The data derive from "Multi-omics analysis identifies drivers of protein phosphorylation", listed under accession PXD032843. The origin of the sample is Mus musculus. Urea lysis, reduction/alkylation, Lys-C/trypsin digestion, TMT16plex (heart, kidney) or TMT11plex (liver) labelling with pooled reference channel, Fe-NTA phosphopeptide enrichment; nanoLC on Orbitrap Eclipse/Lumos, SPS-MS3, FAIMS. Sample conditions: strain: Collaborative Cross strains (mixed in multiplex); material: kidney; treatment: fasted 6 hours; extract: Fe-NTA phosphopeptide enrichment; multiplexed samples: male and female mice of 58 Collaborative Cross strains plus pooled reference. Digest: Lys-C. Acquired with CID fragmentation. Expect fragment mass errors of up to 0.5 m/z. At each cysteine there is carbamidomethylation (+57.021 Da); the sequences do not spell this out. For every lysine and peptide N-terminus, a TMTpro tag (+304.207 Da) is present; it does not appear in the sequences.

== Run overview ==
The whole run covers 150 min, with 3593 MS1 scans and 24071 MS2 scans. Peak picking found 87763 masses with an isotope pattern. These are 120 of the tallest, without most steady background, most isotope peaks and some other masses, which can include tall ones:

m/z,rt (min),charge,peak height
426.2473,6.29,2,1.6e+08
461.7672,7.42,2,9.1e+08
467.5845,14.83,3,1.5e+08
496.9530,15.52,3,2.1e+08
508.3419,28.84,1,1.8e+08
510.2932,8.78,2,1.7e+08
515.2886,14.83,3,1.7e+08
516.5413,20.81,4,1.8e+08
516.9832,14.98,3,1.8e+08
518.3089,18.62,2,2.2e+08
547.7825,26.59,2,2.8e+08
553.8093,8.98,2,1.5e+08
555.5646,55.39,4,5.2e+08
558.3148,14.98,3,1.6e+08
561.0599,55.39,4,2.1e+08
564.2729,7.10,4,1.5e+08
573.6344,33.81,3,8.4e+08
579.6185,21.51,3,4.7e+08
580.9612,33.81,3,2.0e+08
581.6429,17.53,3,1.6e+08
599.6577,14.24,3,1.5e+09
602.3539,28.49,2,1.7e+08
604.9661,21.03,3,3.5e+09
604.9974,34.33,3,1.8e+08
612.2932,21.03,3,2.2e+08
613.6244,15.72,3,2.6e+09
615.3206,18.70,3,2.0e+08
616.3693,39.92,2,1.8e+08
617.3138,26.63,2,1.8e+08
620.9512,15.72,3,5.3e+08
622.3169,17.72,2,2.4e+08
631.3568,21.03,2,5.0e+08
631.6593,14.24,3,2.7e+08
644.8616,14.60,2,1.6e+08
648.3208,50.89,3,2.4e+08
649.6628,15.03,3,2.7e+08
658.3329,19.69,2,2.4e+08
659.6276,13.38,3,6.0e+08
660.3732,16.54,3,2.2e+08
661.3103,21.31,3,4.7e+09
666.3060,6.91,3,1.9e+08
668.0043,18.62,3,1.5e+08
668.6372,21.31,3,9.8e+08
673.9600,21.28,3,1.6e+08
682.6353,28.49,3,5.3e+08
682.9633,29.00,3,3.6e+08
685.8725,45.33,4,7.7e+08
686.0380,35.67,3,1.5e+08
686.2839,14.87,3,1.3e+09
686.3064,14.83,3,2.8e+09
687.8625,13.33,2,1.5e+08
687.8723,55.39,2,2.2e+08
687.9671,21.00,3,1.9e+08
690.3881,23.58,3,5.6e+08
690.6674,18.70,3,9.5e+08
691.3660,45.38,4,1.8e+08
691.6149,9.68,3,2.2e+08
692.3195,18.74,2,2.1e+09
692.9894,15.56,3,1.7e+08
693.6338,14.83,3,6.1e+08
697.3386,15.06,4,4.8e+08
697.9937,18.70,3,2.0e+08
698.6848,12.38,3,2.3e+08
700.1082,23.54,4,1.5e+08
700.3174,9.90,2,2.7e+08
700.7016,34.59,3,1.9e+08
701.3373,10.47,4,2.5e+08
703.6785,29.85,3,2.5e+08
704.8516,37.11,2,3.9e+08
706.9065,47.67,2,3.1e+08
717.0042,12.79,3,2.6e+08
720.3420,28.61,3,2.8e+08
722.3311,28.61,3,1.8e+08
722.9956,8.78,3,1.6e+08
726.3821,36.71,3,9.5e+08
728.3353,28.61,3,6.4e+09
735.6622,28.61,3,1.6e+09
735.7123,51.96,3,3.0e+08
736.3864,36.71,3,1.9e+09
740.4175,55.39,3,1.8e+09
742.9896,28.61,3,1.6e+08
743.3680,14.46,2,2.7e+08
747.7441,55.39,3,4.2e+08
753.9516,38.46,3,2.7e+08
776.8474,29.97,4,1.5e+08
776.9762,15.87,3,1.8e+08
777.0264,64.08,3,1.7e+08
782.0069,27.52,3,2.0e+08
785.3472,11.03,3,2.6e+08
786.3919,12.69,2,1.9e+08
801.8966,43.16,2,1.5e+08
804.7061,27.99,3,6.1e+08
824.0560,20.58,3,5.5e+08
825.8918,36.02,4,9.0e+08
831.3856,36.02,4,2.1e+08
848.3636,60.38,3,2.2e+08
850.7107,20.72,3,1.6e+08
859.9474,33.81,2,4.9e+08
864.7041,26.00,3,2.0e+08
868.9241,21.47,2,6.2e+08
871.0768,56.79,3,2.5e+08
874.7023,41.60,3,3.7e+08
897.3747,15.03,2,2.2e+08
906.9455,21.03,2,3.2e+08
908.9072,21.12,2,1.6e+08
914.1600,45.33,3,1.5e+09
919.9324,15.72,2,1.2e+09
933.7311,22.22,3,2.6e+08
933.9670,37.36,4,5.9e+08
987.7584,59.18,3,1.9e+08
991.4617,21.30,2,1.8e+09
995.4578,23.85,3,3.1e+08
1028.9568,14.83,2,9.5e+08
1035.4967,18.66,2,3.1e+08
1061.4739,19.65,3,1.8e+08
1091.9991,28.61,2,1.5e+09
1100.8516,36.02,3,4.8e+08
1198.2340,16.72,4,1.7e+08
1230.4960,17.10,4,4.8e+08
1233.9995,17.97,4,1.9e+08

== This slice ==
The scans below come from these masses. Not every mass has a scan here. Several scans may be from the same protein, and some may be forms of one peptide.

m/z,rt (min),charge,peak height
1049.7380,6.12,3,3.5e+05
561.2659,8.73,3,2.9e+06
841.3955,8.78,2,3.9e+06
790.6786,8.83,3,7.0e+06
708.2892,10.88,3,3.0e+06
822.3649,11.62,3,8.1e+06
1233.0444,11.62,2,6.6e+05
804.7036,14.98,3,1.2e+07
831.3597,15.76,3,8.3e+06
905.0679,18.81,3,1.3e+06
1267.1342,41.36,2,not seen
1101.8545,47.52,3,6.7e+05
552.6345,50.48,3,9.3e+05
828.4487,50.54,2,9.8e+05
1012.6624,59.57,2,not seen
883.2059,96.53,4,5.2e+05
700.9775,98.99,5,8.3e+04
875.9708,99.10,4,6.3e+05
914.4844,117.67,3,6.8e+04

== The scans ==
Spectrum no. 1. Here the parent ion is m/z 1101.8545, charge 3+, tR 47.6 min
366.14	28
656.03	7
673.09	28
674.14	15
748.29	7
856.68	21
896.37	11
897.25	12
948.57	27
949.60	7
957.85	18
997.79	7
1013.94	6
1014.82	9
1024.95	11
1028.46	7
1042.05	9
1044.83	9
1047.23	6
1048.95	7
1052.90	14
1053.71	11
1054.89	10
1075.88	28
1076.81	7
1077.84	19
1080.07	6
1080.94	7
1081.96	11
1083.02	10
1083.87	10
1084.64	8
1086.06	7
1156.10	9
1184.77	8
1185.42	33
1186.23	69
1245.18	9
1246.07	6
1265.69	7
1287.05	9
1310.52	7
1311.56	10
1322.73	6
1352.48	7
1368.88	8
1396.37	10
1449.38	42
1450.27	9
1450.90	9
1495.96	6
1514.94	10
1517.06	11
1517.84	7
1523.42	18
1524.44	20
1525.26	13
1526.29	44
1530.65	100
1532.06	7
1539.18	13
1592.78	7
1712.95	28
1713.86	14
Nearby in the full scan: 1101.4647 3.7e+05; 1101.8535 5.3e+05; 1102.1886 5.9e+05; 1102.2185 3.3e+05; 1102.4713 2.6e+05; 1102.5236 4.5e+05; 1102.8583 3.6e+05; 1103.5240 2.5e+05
Peptide call: EEATYGVWAERDS[Phospho]DEERPSFGGK 0.80; alternatively EEAT[Phospho]YGVWAERDSDEERPSFGGK 0.05
The doubt is over which residue is modified.
Explained peaks under the best match:
mz,ion
948.57,b14-98(2+)
856.68,b12(2+)
1077.84,b16-98(2+)
957.85,y22(3+)
1052.90,b15-18(2+) or y7
896.37,y6
1311.56,b9
1592.78,y11
997.79,b14(2+)
1310.52,y9
748.29,y11-98(2+)

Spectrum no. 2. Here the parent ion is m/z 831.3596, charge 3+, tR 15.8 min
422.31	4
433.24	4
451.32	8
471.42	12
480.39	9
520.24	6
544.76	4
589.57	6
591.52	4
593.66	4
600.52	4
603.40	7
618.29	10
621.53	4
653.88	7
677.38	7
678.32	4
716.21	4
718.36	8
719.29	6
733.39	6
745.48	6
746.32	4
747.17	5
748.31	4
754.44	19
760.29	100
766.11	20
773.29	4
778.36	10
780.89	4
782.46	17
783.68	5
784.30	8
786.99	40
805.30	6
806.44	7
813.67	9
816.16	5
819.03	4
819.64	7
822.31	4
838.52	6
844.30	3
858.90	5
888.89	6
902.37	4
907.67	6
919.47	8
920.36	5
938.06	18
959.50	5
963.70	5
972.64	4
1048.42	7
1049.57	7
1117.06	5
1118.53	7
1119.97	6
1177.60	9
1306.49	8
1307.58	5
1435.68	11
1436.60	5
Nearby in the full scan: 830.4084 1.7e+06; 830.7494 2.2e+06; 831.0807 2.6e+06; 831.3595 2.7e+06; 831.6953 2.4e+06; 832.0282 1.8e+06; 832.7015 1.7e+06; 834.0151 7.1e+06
Peptide call: VQEEEEEEEGS[Phospho]NTS[Phospho]K 0.98
Explained peaks:
mz,ion
786.99,y10(2+)
938.06,b13(2+)
1435.68,b9
778.36,y10-18(2+)
618.29,y2
1177.60,b7
480.39,y6-98(2+)
919.47,b5
718.36,b9(2+)
451.32,y1
1048.42,b6
653.88,b8(2+)
888.89,b13-98(2+)
838.52,b12-98(2+)
520.24,y2-98
959.50,y6-98
1436.60,b9 isotope
920.36,b5 isotope
544.76,y7-98(2+)
593.66,y7(2+)
621.53,y3-98

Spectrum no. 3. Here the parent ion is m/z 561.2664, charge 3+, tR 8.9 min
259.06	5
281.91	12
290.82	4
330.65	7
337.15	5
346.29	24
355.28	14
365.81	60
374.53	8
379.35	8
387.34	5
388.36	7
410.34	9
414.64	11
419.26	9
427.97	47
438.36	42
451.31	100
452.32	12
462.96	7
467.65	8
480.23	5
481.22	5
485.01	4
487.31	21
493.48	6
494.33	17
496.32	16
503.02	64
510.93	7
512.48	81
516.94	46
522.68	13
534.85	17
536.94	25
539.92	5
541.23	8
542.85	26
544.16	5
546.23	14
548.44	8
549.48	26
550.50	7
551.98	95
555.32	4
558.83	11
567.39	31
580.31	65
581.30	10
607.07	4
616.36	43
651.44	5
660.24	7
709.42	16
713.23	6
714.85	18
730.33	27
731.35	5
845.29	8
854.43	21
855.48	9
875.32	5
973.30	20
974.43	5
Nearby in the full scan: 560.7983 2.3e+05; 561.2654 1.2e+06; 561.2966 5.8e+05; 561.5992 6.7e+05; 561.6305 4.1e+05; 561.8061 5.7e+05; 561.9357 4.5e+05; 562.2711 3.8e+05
Peptide call: EDT[Phospho]DQEEK 0.98
Explained peaks:
mz,ion
451.31,y1
551.98,b6(2+)
580.31,y2
503.02,b6-98(2+)
365.81,b3(2+)
616.36,b7(2+)
438.36,b5-98(2+)
567.39,y6(2+) or b7-98(2+)
730.33,b3
542.85,b6-18(2+)
487.31,b5(2+)
973.30,b5
709.42,y3
355.28,y3(2+)
452.32,y1 isotope
581.30,y2 isotope
419.26,y4(2+)
410.34,y4-18(2+)
845.29,b4
731.35,b3 isotope
974.43,b5 isotope
875.32,b5-98
290.82,y2(2+)

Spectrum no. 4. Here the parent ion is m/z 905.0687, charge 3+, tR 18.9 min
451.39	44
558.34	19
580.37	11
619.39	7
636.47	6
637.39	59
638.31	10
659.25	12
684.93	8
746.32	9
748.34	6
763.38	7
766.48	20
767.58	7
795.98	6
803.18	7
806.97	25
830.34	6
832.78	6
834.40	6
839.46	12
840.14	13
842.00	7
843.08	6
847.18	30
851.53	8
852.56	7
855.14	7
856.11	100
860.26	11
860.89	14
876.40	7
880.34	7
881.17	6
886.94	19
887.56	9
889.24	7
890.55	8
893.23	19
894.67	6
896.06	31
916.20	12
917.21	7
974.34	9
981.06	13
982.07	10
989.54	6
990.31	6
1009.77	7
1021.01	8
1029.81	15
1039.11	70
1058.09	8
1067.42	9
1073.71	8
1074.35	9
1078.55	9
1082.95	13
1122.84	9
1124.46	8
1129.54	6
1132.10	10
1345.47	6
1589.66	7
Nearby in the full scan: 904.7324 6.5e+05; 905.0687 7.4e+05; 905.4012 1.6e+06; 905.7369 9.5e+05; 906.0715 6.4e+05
Peptide call: PGVTSTSDS[Phospho]EDEDDQEGEK 0.30; alternatively PGVTS[Phospho]TSDSEDEDDQEGEK 0.25; alternatively PGVTSTS[Phospho]DSEDEDDQEGEK 0.25; alternatively PGVTST[Phospho]SDSEDEDDQEGEK 0.10
The doubt is over which residue is modified.
Explained peaks under the best match:
mz,ion
1039.11,b16(2+)
637.39,y3
451.39,y1
847.18,b6
766.48,y4
558.34,b3
1029.81,b16-18(2+) or y16-98(2+)
1082.95,b18-98(2+)
659.25,b4
580.37,y2
1132.10,b18(2+)
638.31,y3 isotope
746.32,b5 or b12-98(2+)
1067.42,b17(2+)
1078.55,y16(2+)
974.34,b15(2+)
1122.84,b18-18(2+)
1124.46,y7
890.55,y12(2+)
684.93,y9(2+)
767.58,y4 isotope
1589.66,b12
619.39,y3-18
876.40,y5-18
1345.47,b10
832.78,y11(2+)
748.34,y4-18
894.67,y5

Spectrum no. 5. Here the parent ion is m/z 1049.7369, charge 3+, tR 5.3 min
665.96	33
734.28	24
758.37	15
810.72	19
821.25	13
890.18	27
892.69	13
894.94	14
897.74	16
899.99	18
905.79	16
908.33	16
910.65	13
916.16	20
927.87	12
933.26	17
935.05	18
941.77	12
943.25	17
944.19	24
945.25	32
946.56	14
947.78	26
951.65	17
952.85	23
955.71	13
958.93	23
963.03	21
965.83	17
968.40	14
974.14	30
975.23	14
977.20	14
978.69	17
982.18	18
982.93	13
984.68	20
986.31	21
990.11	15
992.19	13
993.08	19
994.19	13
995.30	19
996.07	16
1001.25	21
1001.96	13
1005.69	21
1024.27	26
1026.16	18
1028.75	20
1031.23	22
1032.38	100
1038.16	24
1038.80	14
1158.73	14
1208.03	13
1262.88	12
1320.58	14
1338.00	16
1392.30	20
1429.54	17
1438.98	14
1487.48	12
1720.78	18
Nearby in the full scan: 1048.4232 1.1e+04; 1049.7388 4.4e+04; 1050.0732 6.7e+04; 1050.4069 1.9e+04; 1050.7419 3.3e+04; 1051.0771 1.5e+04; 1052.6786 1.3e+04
Peptide call: VTNDSSSSSSSSSSDS[Phospho]DSDGEEHDSDR 0.20; alternatively VTNDSSSSSSSSSS[Phospho]DSDSDGEEHDSDR 0.05; alternatively VTNDSSSSSSSSSSDSDS[Phospho]DGEEHDSDR 0.05; alternatively VTNDSSSS[Phospho]SSSSSSDSDSDGEEHDSDR 0.05; alternatively other 0.65
The doubt is over which residue is modified.
Explained peaks under the best match:
mz,ion
665.96,y12-98(2+)
944.19,y8
734.28,b4
1001.25,b17(2+)
995.30,b7
1429.54,b25(2+)
908.33,b6
758.37,y6
990.11,y18(2+)
894.94,b16-98(2+)
946.56,y17(2+)
821.25,b5

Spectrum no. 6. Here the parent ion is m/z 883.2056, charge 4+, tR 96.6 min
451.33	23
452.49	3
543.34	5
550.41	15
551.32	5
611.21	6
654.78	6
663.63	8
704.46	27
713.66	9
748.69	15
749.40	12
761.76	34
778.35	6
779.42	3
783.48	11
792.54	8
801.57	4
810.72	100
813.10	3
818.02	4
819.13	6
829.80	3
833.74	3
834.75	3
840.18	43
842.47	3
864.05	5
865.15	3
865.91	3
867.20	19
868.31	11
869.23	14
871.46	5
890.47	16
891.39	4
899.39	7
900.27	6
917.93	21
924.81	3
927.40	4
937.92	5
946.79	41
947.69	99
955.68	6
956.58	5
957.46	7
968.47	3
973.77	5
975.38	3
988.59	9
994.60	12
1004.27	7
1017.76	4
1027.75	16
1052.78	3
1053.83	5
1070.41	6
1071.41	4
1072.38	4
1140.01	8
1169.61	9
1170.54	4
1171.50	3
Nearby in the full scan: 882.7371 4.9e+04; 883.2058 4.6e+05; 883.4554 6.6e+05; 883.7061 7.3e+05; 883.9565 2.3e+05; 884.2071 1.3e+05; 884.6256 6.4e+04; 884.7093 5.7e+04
Peptide call: TDVESDCQSVASITIPGNVS[Phospho]PPIDLVK 0.98
Explained peaks:
mz,ion
810.72,y12(2+)
840.18,b13-18(2+)
946.79,b15-18(2+)
761.76,y12-98(2+) or y11(2+)
451.33,y1
917.93,y14(2+)
867.20,y13(2+)
890.47,b14-18(2+)
550.41,y2
749.40,b4
988.59,y6
792.54,b12(2+)
1140.01,b19(2+)
899.39,b14(2+)
551.32,y2 isotope
818.02,y13-98(2+)
1017.76,y16(2+)
452.49,y1 isotope

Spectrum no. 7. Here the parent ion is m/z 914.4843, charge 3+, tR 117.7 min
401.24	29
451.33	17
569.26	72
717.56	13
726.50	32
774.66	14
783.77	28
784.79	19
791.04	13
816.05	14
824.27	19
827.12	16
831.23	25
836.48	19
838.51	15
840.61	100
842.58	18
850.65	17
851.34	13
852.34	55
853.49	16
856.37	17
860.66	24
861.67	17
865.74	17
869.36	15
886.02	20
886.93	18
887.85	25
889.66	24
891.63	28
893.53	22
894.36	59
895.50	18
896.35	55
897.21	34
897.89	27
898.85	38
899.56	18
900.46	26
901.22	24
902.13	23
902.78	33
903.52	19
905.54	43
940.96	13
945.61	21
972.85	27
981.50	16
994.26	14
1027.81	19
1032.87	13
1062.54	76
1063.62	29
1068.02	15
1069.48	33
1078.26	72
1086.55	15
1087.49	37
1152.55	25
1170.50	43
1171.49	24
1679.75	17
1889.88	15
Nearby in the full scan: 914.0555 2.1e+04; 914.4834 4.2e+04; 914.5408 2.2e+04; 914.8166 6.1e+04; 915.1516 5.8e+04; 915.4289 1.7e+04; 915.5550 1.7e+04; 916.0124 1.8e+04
Peptide call: SPT[Phospho]QAAETPALDLPLPSVPAPATL 0.55; alternatively S[Phospho]PTQAAETPALDLPLPSVPAPATL 0.35
The doubt is over which residue is modified.
Explained peaks under the best match:
mz,ion
840.61,b13(2+)
1062.54,y11
569.26,y6
1078.26,b18-18(2+)
852.34,y9
896.35,b15-98(2+)
1170.50,b8
1087.49,b18(2+)
1069.48,b7
726.50,b11(2+)
1063.62,y11 isotope
401.24,y4
783.77,b12(2+)
1152.55,b8-18
1171.49,b8 isotope
945.61,b15(2+)
1679.75,b13
853.49,y9 isotope
1086.55,b19-98(2+)
869.36,b5
1889.88,b15
994.26,b16(2+)
851.34,b5-18

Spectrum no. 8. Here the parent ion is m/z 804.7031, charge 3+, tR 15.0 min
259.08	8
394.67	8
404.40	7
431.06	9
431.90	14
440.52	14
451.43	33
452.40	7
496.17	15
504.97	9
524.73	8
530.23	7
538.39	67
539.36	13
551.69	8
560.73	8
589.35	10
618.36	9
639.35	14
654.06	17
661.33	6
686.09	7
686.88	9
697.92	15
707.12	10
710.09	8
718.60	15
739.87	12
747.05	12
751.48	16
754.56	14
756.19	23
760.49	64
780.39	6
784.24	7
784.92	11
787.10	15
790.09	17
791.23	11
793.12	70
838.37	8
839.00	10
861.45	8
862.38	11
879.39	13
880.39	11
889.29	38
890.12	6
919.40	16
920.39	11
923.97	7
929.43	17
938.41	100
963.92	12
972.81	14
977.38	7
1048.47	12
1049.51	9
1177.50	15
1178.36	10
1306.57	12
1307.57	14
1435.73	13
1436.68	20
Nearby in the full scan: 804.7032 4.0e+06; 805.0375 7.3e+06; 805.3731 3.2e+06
Relative to scan 2, the neutral mass is about 79.97 Da lighter. Shared peaks include scan 2's b5, b6, b7, b8(2+), b9, b9(2+) and y1. Shifted by that mass: scan 2's y2 to 538.39.
Peptide call: VQEEEEEEEGS[Phospho]NTSK 0.95
Explained peaks:
mz,ion
538.39,y2
889.29,b13-98(2+)
451.43,y1
654.06,b8(2+)
919.40,b5
718.60,b9(2+)
1177.50,b7
639.35,y3
539.36,y2 isotope
1435.73,b9
879.39,y6-98
1306.57,b8
1048.47,b6
747.05,b10(2+) or y10(2+)
1178.36,b7 isotope
589.35,b7(2+)
1049.51,b6 isotope
618.36,y8(2+)
504.97,y7-98(2+)
838.37,b12-98(2+)
524.73,b6(2+)
452.40,y1 isotope
977.38,y6
404.40,b1
661.33,b3

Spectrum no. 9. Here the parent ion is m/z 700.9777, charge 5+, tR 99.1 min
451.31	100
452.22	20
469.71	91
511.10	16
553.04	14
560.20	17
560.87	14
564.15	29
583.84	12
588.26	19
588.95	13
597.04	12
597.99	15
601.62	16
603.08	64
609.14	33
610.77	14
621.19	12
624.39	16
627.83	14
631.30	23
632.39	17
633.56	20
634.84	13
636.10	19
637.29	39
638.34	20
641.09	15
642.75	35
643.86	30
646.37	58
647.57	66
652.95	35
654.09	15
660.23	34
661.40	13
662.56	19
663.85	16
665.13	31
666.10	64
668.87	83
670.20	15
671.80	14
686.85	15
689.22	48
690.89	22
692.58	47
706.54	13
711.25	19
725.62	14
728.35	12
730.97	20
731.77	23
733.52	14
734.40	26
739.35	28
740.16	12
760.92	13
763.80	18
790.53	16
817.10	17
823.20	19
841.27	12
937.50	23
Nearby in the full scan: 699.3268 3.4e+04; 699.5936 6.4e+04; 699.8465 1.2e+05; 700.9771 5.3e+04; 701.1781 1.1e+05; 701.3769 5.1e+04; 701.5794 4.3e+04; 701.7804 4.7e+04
Peptide call: VSAS[Phospho]PPPVTASTPAQFTSVSPAVPEFLK 0.70; alternatively VS[Phospho]ASPPPVTASTPAQFTSVSPAVPEFLK 0.15; alternatively other 0.15
The doubt is over which residue is modified.
Explained peaks under the best match:
mz,ion
451.31,y1
646.37,y9(2+) or b10(2+)
631.30,b4-98
937.50,y5
452.22,y1 isotope
711.25,y3 or b4-18
728.35,b5-98

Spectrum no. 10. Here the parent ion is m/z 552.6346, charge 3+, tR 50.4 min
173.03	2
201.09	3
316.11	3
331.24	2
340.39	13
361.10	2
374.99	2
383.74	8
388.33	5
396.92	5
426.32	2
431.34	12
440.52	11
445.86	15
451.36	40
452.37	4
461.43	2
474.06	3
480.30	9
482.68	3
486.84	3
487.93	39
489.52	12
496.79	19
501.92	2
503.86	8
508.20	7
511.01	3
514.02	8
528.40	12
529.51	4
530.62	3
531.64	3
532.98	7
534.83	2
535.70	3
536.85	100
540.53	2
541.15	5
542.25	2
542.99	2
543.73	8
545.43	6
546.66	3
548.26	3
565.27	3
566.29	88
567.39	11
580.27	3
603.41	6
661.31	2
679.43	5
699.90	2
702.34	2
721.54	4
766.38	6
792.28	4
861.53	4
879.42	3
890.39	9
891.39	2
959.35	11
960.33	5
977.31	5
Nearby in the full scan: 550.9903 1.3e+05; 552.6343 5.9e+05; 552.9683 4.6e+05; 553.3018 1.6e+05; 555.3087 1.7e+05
Peptide call: ALS[Phospho]YASLDK 0.99
Explained peaks:
mz,ion
536.85,b7-18(2+)
566.29,y2
451.36,y1
496.79,b7-98(2+)
445.86,b5(2+)
340.39,y3(2+)
489.52,b6(2+) or b2
959.35,b6-18
567.39,y2 isotope
440.52,b6-98(2+)
890.39,b5
480.30,b6-18(2+)
383.74,y4(2+)
766.38,y4
977.31,b6
960.33,b6-18 isotope
679.43,y3
452.37,y1 isotope
879.42,b6-98
548.26,y2-18
891.39,b5 isotope

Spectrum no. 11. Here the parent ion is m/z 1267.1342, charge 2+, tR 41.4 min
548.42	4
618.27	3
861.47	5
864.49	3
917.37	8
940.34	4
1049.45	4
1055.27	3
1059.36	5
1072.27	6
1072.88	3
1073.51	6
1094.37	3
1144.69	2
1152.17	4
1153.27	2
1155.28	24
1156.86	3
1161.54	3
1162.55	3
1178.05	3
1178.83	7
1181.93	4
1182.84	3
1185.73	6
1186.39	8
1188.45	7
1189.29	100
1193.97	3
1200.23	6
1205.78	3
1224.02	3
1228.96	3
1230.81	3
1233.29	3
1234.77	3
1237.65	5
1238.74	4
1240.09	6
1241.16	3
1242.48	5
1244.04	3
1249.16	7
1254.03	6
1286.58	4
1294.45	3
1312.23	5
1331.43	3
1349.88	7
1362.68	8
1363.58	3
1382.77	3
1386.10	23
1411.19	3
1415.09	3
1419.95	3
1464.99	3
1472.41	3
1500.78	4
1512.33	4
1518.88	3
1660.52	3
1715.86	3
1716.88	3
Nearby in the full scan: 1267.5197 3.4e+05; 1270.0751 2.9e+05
Peptide call: TPDAEVSS[Phospho]PSESTPAELK 0.75; alternatively TPDAEVS[Phospho]SPSESTPAELK 0.15
The doubt is over which residue is modified.
Explained peaks under the best match:
mz,ion
917.37,b6
1362.68,y10
1073.51,b8-98
861.47,y5
1049.45,y7
618.27,b3
1363.58,y10 isotope
1161.54,y8-17
1716.88,y13 isotope
1518.88,y12-98
1715.86,y13

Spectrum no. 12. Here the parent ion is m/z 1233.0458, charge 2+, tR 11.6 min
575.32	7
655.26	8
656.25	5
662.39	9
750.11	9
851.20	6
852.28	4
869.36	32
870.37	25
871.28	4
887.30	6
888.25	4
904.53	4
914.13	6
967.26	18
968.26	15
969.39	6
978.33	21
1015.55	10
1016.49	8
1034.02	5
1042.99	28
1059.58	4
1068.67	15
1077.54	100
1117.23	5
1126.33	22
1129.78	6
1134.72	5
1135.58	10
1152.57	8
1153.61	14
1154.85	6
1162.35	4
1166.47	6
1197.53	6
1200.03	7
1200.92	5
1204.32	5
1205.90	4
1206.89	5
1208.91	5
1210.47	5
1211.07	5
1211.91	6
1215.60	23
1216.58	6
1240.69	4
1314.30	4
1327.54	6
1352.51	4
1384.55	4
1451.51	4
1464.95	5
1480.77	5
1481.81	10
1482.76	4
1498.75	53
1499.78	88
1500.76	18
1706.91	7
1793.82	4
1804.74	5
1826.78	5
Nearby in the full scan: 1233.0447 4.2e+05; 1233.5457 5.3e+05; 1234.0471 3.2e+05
Peptide call: AAQSPQQHSSGDPTEEES[Phospho]PV 0.90; alternatively AAQSPQQHSSGDPT[Phospho]EEESPV 0.05
The doubt is over which residue is modified.
Explained peaks under the best match:
mz,ion
1498.75,b12
869.36,y8-98
870.37,y7
1215.60,y12-98
1126.33,b18(2+)
967.26,y8
1135.58,b8-17
1481.81,b12-17
1015.55,b7
662.39,b4
750.11,b12(2+)
1152.57,b8
575.32,b3
1216.58,y12-98 isotope
1134.72,b8-18
1352.51,y13-98
871.28,y7 isotope
1482.76,b12-17 isotope

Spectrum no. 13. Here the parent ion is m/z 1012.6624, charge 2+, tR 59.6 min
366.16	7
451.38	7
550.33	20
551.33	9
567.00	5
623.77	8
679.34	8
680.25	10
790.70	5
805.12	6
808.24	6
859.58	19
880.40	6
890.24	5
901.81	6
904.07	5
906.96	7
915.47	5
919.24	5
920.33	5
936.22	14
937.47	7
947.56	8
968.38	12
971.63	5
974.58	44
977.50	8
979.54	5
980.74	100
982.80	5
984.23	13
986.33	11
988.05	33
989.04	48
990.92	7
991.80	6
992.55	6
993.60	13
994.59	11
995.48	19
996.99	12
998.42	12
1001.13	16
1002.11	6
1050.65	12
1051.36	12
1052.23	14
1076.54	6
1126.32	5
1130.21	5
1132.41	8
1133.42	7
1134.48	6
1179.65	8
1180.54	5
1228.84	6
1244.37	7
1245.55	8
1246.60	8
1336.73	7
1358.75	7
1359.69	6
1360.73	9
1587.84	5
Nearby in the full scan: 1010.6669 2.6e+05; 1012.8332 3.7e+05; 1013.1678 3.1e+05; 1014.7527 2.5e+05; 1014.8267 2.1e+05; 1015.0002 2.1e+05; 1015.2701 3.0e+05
Peptide call: none found

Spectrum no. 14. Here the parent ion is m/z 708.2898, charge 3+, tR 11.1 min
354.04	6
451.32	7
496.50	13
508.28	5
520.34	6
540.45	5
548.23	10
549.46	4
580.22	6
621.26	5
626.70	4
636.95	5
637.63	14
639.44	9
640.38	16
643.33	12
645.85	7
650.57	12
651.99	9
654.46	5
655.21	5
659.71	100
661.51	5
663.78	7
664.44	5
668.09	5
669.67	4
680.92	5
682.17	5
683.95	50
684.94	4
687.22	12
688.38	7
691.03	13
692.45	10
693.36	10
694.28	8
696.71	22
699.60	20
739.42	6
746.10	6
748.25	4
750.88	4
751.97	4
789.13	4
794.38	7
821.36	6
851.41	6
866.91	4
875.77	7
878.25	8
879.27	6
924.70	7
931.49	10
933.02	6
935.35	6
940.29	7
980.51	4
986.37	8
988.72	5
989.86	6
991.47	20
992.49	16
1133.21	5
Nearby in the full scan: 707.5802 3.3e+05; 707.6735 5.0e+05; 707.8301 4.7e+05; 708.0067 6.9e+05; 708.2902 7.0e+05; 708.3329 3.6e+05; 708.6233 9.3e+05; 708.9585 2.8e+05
Peptide call: EEEEGIS[Phospho]QESSEEEQ 0.50; alternatively EEEEGISQES[Phospho]SEEEQ 0.30; alternatively EEEEGISQESS[Phospho]EEEQ 0.10
The doubt is over which residue is modified.
Explained peaks under the best match:
mz,ion
659.71,b9-98(2+)
991.47,b6
699.60,b9-18(2+)
496.50,b6(2+)
692.45,b3
878.25,b5
821.36,b4
621.26,y5

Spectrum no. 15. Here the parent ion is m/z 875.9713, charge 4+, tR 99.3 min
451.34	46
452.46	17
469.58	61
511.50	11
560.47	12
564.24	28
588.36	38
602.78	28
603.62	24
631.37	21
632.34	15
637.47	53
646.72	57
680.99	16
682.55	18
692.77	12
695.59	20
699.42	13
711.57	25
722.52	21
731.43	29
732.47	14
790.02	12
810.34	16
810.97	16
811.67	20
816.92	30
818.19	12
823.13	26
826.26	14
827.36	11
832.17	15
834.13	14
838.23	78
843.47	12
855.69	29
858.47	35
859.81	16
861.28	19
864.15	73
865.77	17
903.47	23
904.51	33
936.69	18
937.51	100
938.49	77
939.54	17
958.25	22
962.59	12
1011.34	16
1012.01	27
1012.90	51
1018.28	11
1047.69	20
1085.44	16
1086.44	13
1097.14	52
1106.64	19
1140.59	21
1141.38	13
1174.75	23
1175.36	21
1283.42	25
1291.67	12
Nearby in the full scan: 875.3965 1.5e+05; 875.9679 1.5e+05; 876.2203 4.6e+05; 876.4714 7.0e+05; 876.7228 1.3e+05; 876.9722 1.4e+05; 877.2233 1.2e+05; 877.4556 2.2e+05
Peptide call: VSASPPPVTAST[Phospho]PAQFTSVSPAVPEFLK 0.25; alternatively VSAS[Phospho]PPPVTASTPAQFTSVSPAVPEFLK 0.20; alternatively VSASPPPVTAS[Phospho]TPAQFTSVSPAVPEFLK 0.15; alternatively VSASPPPVTASTPAQFTSVS[Phospho]PAVPEFLK 0.10; alternatively other 0.30
The doubt is over which residue is modified.
Explained peaks under the best match:
mz,ion
937.51,y5
469.58,y5(2+)
646.72,y9(2+)
1012.90,b17(2+)
451.34,y1
564.24,y2
711.57,y3
1140.59,b9
631.37,b4-18
452.46,y1 isotope
1291.67,y9
843.47,b6

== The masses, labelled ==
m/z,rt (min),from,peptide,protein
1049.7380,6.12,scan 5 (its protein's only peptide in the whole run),VTNDSSSSSSSSSSDS[Phospho]DSDGEEHDSDR (only a guess),"Ndufv3, if the peptide is right (rests on one peptide)"
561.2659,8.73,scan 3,EDT[Phospho]DQEEK,Psip1
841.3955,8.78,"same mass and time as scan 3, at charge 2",EDT[Phospho]DQEEK,Psip1
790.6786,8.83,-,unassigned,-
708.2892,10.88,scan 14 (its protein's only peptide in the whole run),EEEEGIS[Phospho]QESSEEEQ (site uncertain),Hmga1 (rests on one peptide)
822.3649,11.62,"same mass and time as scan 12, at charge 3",AAQSPQQHSSGDPTEEES[Phospho]PV (site uncertain),Slc16a1
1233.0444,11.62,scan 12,AAQSPQQHSSGDPTEEES[Phospho]PV (site uncertain),Slc16a1
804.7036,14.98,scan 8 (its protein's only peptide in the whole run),VQEEEEEEEGS[Phospho]NTSK,Flvcr2 (rests on one peptide)
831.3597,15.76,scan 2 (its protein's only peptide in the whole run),VQEEEEEEEGS[Phospho]NTS[Phospho]K,Flvcr2 (rests on one peptide)
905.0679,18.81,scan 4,PGVTSTSDS[Phospho]EDEDDQEGEK (site uncertain),Psip1
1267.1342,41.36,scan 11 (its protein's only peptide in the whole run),TPDAEVSS[Phospho]PSESTPAELK (site uncertain),Gm11992 (rests on one peptide)
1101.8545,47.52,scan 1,EEATYGVWAERDS[Phospho]DEERPSFGGK (site uncertain),Tfip11
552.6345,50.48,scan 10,ALS[Phospho]YASLDK,Rictor
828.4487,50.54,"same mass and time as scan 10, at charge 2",ALS[Phospho]YASLDK,Rictor
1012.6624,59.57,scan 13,unassigned,-
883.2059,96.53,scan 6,TDVESDCQSVASITIPGNVS[Phospho]PPIDLVK,Arhgap42
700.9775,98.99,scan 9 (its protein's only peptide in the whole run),VSAS[Phospho]PPPVTASTPAQFTSVSPAVPEFLK (site uncertain),Mrtfb (rests on one peptide)
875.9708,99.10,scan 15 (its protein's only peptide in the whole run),VSASPPPVTAST[Phospho]PAQFTSVSPAVPEFLK (only a guess),"Mrtfb, if the peptide is right (rests on one peptide)"
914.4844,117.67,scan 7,SPT[Phospho]QAAETPALDLPLPSVPAPATL (site uncertain),Nelfb

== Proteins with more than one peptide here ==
- Scans 3 and 4: 2 peptides of PC4 and SFRS1-interacting protein (Psip1, Q99JF8). These scans cover residues 120-127 and 266-284 of its 528 residues.